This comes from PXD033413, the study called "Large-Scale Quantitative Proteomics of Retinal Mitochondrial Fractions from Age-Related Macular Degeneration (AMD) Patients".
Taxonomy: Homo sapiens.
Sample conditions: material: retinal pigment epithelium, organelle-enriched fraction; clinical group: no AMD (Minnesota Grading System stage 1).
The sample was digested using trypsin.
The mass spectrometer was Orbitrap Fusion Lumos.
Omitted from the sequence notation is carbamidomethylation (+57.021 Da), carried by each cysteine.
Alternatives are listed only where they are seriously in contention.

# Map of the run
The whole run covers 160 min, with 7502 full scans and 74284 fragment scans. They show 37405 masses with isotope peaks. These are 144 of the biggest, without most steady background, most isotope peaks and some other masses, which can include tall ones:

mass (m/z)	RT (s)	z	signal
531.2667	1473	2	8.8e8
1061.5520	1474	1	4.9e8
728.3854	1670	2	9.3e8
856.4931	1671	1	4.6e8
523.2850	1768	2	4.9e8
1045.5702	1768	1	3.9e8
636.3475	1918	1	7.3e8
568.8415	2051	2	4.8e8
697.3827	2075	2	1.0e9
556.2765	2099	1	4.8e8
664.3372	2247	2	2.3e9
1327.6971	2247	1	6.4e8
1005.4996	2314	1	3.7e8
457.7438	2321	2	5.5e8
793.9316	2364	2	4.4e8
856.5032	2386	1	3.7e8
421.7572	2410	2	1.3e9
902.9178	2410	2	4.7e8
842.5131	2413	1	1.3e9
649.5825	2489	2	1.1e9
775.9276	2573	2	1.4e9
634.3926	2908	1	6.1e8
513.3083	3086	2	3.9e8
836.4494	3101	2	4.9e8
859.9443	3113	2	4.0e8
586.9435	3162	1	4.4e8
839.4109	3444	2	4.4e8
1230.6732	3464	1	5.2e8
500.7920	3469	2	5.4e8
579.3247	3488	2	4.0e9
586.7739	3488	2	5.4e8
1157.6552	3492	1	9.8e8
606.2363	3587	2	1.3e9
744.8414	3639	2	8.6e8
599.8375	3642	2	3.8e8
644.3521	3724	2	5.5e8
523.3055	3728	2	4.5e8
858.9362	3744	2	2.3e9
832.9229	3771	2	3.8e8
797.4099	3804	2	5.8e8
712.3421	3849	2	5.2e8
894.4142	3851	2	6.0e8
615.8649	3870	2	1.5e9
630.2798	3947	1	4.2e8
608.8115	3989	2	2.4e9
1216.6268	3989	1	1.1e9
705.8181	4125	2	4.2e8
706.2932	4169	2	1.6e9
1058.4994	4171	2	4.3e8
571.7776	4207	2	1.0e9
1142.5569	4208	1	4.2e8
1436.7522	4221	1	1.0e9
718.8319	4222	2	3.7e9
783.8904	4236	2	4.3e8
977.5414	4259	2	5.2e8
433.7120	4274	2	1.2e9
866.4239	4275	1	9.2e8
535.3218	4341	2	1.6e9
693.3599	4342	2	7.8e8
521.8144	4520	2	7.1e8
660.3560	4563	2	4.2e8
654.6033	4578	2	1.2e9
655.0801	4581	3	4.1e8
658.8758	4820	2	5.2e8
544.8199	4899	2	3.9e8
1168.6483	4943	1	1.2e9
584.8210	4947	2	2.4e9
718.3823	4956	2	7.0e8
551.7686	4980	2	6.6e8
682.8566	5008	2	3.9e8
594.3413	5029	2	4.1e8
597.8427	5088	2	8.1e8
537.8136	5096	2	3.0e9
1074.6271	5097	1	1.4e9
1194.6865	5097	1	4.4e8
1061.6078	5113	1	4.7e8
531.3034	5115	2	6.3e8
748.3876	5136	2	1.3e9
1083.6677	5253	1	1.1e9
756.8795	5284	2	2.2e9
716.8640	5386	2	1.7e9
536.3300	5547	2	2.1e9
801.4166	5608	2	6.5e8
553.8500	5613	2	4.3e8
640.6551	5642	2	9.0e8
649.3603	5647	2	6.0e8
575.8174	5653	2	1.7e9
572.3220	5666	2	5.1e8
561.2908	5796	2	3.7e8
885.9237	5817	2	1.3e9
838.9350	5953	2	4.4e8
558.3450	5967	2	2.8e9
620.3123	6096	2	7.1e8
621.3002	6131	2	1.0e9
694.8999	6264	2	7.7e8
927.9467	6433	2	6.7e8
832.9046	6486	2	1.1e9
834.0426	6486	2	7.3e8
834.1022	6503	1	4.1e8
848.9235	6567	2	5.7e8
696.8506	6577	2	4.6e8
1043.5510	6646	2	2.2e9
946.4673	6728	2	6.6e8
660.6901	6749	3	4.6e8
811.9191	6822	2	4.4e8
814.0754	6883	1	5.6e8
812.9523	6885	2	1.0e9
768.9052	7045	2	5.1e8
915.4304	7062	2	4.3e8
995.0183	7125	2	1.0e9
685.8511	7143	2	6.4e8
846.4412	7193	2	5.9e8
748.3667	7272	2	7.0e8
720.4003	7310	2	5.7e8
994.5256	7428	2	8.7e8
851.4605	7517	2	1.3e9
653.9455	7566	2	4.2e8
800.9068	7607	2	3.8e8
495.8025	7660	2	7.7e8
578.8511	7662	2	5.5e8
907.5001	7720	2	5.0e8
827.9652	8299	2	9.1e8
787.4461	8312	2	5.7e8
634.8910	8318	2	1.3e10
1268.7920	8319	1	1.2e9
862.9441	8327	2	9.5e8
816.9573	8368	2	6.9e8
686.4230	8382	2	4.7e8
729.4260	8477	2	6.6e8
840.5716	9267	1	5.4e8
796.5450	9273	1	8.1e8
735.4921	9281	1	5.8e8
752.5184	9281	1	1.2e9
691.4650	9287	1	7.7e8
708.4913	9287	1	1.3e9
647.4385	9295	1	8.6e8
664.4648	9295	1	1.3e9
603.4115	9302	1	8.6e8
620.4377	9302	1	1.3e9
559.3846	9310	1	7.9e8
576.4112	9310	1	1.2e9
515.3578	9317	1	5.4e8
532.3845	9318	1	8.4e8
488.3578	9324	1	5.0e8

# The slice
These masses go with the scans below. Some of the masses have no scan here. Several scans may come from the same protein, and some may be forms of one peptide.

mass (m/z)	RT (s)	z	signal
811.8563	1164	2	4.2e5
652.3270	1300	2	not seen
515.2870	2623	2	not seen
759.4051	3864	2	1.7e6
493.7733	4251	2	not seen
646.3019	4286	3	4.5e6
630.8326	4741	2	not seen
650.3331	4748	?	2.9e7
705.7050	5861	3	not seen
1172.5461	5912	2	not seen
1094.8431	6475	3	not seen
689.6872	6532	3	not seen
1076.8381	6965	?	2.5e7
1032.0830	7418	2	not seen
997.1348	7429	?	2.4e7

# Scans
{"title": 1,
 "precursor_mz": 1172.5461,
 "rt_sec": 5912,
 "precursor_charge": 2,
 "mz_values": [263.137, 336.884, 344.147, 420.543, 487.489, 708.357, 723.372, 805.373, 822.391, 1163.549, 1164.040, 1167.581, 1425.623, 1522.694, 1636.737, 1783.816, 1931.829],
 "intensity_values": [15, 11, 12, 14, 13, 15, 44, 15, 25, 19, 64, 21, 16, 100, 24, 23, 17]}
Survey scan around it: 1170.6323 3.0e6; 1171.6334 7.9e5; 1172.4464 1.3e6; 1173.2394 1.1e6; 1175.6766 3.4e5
Rank 1: KPGMFFNPEESELDLTYGNR
Probability correct: 90%
Not ruled out: none
Interpreted peaks: {"y6+": 723.372, "y10+": 1167.581, "y12+": 1425.623, "y13+": 1522.694, "y14+": 1636.737, "y15+": 1783.816, "b6+": 708.357, "b7+": 822.391, "b7-NH3+": 805.373, "precursor-H2O++": 1163.549, "precursor-NH3++": 1164.040}

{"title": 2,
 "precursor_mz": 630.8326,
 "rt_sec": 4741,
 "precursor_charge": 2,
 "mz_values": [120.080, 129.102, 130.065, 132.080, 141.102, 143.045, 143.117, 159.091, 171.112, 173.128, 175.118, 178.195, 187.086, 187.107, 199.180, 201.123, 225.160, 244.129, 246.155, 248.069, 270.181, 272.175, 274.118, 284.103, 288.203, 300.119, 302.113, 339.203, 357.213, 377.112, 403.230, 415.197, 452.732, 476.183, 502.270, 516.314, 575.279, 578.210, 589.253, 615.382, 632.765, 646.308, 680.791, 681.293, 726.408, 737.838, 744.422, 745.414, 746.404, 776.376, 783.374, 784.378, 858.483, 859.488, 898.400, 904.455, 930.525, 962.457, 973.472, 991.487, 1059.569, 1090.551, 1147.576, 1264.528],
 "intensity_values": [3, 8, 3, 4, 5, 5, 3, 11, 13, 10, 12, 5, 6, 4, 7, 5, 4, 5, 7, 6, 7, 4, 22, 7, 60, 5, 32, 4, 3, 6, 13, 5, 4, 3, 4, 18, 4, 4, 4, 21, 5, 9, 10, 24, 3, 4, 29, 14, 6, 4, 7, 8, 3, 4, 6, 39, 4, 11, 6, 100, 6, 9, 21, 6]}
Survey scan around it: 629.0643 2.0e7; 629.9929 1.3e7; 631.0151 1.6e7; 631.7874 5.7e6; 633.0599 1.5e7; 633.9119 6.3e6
Rank 1: LGVSCEVIDLR
Probability correct: 99%
Not ruled out: none
Interpreted peaks: {"y1+": 175.118, "y2+": 288.203, "y3+": 403.230, "y4+": 516.314, "y5+": 615.382, "y6+": 744.422, "y7+": 904.455, "y7++": 452.732, "y8+": 991.487, "y9+": 1090.551, "y10+": 1147.576, "b2+": 171.112, "b3+": 270.181, "b4+": 357.213, "b9+": 973.472, "y6-H2O+": 726.408, "b4-H2O+": 339.203, "a2+": 143.117, "internal-VS": 187.107, "internal-GVS": 244.129, "internal-SC": 248.069, "internal-SCE": 377.112, "internal-VSCE": 476.183}

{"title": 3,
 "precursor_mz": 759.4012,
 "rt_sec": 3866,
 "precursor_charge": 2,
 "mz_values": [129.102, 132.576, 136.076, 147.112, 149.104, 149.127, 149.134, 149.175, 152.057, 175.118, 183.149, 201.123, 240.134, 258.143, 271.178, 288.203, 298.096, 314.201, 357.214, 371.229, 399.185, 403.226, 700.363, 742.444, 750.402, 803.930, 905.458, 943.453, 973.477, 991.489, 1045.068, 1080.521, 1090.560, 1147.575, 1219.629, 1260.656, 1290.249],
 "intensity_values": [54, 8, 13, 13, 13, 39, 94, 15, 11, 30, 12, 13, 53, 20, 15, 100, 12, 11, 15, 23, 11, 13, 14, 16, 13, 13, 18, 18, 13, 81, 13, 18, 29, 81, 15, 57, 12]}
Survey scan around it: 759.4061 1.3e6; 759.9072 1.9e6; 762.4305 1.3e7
Relative to scan 2, this peptide measures about 257.14 Da heavier. Recurring here: that scan's y1+, y2+, y3+, y8+, y9+ and y10+.
Rank 1: EKLGVSCEVIDLR
Probability correct: 99%
Not ruled out: none
Interpreted peaks: {"y1+": 175.118, "y2+": 288.203, "y3+": 403.226, "y8+": 991.489, "y9+": 1090.560, "y10+": 1147.575, "y11+": 1260.656, "b2+": 258.143, "b3+": 371.229, "y2-NH3+": 271.178, "y8-H2O+": 973.477, "b2-H2O+": 240.134, "precursor-H2O++": 750.402, "internal-LGVS": 357.214}

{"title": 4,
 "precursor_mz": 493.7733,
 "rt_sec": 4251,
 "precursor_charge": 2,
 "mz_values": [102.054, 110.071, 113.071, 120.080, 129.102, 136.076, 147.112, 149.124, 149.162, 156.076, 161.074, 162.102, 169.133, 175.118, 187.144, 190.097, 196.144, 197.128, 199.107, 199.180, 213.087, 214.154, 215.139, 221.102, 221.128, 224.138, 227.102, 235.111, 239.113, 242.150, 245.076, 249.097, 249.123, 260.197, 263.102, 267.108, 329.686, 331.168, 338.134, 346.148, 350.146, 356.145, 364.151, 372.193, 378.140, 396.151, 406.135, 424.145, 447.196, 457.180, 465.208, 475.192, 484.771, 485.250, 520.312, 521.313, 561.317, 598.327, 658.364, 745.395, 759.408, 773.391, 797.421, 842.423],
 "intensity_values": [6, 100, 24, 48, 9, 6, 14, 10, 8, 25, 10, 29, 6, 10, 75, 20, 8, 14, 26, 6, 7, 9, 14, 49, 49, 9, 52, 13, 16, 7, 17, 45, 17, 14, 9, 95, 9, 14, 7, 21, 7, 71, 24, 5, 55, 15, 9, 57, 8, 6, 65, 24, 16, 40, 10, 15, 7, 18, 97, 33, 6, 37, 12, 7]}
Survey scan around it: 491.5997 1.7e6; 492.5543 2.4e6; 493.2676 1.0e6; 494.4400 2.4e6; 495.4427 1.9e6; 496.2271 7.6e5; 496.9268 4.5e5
Rank 1: QLFLGGVD[Dehydrated]R
Probability correct: 40%
Not ruled out: none
Interpreted peaks: {"y1+": 175.118, "y5+": 485.250, "y6+": 598.327, "y7+": 745.395, "b2+": 242.150, "b2-H2O+": 224.138, "b3-NH3+": 372.193, "a2+": 214.154, "precursor-H2O++": 484.771, "F immonium": 120.080}

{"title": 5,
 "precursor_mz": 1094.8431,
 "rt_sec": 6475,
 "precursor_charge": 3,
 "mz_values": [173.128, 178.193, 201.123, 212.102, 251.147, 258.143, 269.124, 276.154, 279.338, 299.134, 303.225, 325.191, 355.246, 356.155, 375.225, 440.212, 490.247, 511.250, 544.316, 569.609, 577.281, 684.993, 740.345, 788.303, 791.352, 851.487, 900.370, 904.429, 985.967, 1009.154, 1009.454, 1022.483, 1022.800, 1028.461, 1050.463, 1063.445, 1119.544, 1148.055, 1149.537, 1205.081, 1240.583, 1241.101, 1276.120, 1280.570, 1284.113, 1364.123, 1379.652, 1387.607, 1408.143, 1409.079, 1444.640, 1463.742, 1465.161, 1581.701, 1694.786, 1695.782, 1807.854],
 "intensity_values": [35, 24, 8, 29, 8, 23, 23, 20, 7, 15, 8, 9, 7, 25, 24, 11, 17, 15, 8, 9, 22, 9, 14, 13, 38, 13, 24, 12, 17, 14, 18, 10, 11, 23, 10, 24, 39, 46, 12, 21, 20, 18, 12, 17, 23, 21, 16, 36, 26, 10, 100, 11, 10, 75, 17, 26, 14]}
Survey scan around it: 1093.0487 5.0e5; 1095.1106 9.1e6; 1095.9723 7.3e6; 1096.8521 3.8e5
Rank 1: SLGPNSCSANGPGLYLIHGPNLYCYSDVEK
Probability correct: 99%
Not ruled out: none
Interpreted peaks: {"y2+": 276.154, "y3+": 375.225, "y4+": 490.247, "y5+": 577.281, "y6+": 740.345, "y7+": 900.370, "y8+": 1063.445, "y11+": 1387.607, "y12+": 1444.640, "y13+": 1581.701, "y13++": 791.352, "y14+": 1694.786, "y15+": 1807.854, "y15++": 904.429, "y16++": 985.967, "y19++": 1119.544, "y20++": 1148.055, "y21++": 1205.081, "y22++": 1240.583, "y23++": 1284.113, "y24++": 1364.123, "b2+": 201.123, "b3+": 258.143, "a2+": 173.128, "internal-PN": 212.102, "internal-IH": 251.147, "internal-GPN": 269.124, "internal-PNS": 299.134, "internal-GPNS": 356.155, "y14+ isotope": 1695.782}

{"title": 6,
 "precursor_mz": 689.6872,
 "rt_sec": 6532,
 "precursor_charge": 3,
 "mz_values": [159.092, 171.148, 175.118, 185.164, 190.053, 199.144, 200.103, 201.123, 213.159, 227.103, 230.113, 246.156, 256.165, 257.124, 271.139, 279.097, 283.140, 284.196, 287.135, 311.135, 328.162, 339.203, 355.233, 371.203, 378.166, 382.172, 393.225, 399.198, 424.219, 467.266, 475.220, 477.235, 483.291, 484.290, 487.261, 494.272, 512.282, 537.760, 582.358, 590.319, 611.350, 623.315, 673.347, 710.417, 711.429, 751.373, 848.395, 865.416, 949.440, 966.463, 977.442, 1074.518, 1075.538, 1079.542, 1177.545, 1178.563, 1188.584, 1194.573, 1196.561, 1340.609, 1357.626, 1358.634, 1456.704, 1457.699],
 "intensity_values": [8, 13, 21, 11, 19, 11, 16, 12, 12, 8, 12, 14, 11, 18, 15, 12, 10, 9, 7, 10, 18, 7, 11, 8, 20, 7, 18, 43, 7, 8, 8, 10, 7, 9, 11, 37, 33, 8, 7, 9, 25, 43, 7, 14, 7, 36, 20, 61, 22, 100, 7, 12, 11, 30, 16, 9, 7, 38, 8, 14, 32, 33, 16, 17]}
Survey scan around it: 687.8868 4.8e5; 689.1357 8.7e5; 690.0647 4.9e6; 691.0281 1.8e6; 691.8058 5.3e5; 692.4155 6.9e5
Rank 1: GAQAAIVVYDITNQETFAR
Probability correct: 99%
Not ruled out: none
Interpreted peaks: {"y1+": 175.118, "y2+": 246.156, "y3+": 393.225, "y4+": 494.272, "y5+": 623.315, "y6+": 751.373, "y7+": 865.416, "y8+": 966.463, "y9+": 1079.542, "y10+": 1194.573, "y11+": 1357.626, "y12+": 1456.704, "b3+": 257.124, "b4+": 328.162, "b5+": 399.198, "b6+": 512.282, "b7+": 611.350, "b8+": 710.417, "y7-NH3+": 848.395, "y8-NH3+": 949.440, "y8-NH3++": 475.220, "y10-NH3+": 1177.545, "y11-NH3+": 1340.609, "b4-NH3+": 311.135, "b5-NH3+": 382.172, "a5+": 371.203, "a6+": 484.290, "internal-VV-CO": 171.148, "internal-IV-CO": 185.164, "internal-VV": 199.144, "internal-AQ": 200.103, "internal-IV": 213.159, "internal-AAI": 256.165, "internal-AQA": 271.139, "internal-YD": 279.097, "internal-AIV": 284.196, "internal-AAIV": 355.233, "internal-VYD": 378.166, "internal-VVYD": 477.235, "y11+ isotope": 1358.634, "y12+ isotope": 1457.699}

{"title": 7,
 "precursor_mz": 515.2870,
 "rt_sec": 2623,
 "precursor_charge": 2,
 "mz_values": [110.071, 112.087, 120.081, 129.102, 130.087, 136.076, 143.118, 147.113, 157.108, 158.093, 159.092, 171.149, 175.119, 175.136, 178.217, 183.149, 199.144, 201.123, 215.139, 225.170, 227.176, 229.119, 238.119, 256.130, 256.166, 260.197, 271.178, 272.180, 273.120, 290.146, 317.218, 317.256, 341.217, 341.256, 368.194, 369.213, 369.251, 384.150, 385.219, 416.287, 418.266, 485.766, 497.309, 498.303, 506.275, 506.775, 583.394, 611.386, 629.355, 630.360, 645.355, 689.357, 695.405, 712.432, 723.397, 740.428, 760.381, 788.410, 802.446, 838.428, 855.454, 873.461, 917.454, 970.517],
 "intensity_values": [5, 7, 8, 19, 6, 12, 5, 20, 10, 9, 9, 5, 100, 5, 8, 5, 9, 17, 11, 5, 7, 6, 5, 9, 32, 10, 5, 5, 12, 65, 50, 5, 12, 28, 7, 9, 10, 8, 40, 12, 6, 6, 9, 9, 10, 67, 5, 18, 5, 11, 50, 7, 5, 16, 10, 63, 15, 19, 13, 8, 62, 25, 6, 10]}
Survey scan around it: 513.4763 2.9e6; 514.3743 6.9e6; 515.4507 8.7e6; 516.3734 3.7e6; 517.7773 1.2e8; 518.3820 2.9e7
Rank 1: not identified

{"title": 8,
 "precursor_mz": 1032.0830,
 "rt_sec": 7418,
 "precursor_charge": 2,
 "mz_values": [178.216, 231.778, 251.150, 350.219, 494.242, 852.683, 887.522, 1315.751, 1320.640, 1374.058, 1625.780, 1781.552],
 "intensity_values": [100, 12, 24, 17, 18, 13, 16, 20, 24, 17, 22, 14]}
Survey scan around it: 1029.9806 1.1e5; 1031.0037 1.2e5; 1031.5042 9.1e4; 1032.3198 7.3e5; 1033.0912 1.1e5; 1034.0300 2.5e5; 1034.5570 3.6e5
Rank 1: IHVGNQVVSELGPIVQFVK
Probability correct: 60%
Not ruled out: none
Interpreted peaks: {"y8+": 887.522, "y12+": 1315.751, "b2+": 251.150, "b3+": 350.219}

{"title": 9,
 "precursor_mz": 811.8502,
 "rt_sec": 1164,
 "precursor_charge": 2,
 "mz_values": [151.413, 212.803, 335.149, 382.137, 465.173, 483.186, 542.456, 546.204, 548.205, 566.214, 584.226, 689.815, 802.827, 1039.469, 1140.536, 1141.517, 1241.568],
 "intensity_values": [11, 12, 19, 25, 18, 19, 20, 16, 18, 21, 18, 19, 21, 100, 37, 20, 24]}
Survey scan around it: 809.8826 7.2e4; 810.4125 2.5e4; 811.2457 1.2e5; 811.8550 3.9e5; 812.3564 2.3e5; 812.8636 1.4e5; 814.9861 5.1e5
Rank 1: EDHTTPEQNHVCR
Probability correct: 90%
Not ruled out: none
Interpreted peaks: {"y2+": 335.149, "y8+": 1039.469, "y9+": 1140.536, "y10+": 1241.568, "y11++": 689.815, "b3+": 382.137, "b4+": 483.186, "b5+": 584.226, "b4-H2O+": 465.173, "b5-H2O+": 566.214}

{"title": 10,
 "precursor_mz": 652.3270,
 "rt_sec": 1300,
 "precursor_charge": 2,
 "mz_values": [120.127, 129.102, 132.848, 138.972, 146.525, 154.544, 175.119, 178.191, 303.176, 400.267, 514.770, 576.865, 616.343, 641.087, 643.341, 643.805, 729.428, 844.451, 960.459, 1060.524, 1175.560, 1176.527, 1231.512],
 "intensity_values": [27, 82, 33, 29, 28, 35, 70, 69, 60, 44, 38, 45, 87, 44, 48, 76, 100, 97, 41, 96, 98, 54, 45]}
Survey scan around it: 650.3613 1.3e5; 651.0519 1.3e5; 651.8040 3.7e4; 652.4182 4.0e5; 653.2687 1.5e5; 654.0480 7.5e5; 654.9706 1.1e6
Rank 1: KDTDDIESPKR
Probability correct: 99%
Not ruled out: none
Interpreted peaks: {"y1+": 175.119, "y3+": 400.267, "y5+": 616.343, "y6+": 729.428, "y7+": 844.451, "y9+": 1060.524, "y10+": 1175.560, "precursor-NH3++": 643.805}

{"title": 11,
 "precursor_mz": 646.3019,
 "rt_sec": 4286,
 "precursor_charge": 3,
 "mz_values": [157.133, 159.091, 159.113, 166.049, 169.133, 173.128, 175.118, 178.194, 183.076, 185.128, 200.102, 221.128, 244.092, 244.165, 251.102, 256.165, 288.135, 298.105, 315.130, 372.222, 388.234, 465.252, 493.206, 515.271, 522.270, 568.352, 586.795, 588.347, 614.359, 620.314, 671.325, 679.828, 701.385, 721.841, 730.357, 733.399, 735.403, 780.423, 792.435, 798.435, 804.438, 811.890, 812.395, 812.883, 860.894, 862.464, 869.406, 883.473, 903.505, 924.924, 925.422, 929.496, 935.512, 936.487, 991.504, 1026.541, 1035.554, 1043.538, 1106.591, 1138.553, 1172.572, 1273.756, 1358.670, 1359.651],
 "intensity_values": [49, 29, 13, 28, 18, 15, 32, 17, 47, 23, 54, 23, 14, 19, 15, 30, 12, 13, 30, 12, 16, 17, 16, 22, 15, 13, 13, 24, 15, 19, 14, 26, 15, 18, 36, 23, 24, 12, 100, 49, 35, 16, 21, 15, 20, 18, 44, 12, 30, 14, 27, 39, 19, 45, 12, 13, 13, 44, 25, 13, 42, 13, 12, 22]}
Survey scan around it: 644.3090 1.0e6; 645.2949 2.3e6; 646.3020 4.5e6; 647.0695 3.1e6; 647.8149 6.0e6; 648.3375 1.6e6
Rank 1: AQDYTWENHGFSLVNR
Probability correct: 99%
Not ruled out: none
Interpreted peaks: {"y1+": 175.118, "y3+": 388.234, "y5+": 588.347, "y6+": 735.403, "y7+": 792.435, "y8+": 929.496, "y8++": 465.252, "y9+": 1043.538, "y9++": 522.270, "y10+": 1172.572, "y10++": 586.795, "y11+": 1358.670, "y11++": 679.828, "y12++": 730.357, "y13++": 811.890, "y14++": 869.406, "b2+": 200.102, "b3+": 315.130, "y11-NH3++": 671.325, "y12-NH3++": 721.841, "y14-NH3++": 860.894, "y15-NH3++": 924.924, "b2-NH3+": 183.076, "b3-NH3+": 298.105, "internal-QD": 244.092, "internal-TW": 288.135, "W immonium": 159.091, "y13++ isotope": 812.395, "y15-NH3++ isotope": 925.422}

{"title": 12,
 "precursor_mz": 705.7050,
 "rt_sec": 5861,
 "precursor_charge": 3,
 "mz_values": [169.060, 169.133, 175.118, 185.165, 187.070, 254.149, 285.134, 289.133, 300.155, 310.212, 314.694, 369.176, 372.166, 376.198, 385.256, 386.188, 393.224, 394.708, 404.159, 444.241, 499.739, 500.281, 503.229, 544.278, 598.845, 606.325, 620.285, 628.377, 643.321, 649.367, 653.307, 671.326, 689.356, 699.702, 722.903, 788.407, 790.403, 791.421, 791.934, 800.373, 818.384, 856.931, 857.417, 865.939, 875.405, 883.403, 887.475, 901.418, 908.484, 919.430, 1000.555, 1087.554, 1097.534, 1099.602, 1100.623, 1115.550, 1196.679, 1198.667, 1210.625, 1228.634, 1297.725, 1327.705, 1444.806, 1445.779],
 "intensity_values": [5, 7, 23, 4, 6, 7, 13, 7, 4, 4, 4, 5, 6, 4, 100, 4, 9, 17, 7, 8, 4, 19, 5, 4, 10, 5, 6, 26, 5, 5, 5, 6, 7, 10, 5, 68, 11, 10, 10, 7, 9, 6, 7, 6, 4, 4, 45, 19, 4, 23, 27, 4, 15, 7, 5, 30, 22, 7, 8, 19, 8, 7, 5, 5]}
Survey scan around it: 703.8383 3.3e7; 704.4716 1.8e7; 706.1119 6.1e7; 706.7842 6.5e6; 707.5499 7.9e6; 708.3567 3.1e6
Rank 1: EGISFHFTPVLVCKDPIR
Probability correct: 99%
Not ruled out: none
Interpreted peaks: {"y1+": 175.118, "y3+": 385.256, "y4+": 500.281, "y5+": 628.377, "y5++": 314.694, "y6+": 788.407, "y6++": 394.708, "y7+": 887.475, "y7++": 444.241, "y8+": 1000.555, "y10+": 1196.679, "y10++": 598.845, "y11+": 1297.725, "y11++": 649.367, "y12+": 1444.806, "y12++": 722.903, "y15++": 908.484, "b2+": 187.070, "b3+": 300.155, "b7+": 818.384, "b8+": 919.430, "b10+": 1115.550, "b11+": 1228.634, "b12+": 1327.705, "b15++": 865.939, "b2-H2O+": 169.060, "b4-H2O+": 369.176, "b6-H2O+": 653.307, "b7-H2O+": 800.373, "b8-H2O+": 901.418, "b9-H2O++": 499.739, "b10-H2O+": 1097.534, "b11-H2O+": 1210.625, "b15-H2O++": 856.931, "b15-NH3++": 857.417, "a10+": 1087.554, "precursor-H2O+++": 699.702, "internal-FH": 285.134, "internal-CK": 289.133, "internal-PVL": 310.212, "internal-SFH": 372.166, "internal-CKD": 404.159, "internal-VCKD": 503.229}

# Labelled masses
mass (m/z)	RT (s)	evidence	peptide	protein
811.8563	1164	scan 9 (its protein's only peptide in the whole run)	EDHTTPEQNHVCR	SLC16A12 (rests on one peptide)
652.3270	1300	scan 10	KDTDDIESPKR	LIMCH1
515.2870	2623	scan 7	unknown	-
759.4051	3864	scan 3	EKLGVSCEVIDLR	BCKDHB
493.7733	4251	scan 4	QLFLGGVD[Dehydrated]R (only a guess)	SLC25A4, if the peptide is right
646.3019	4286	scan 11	AQDYTWENHGFSLVNR	SESN3
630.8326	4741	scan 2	LGVSCEVIDLR	BCKDHB
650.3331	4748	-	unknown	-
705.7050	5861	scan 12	EGISFHFTPVLVCKDPIR	ADPGK
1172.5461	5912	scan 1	KPGMFFNPEESELDLTYGNR	G6PD
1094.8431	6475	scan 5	SLGPNSCSANGPGLYLIHGPNLYCYSDVEK	HPX
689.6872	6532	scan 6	GAQAAIVVYDITNQETFAR	RAB5B
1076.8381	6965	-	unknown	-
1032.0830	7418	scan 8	IHVGNQVVSELGPIVQFVK (uncertain)	MTX2, if the peptide is right
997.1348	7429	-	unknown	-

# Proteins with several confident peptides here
- Scans 2 and 3: 2 peptides of 2-oxoisovalerate dehydrogenase subunit beta, mitochondrial (BCKDHB, P21953). These scans cover residues 293-305 of its 392 residues.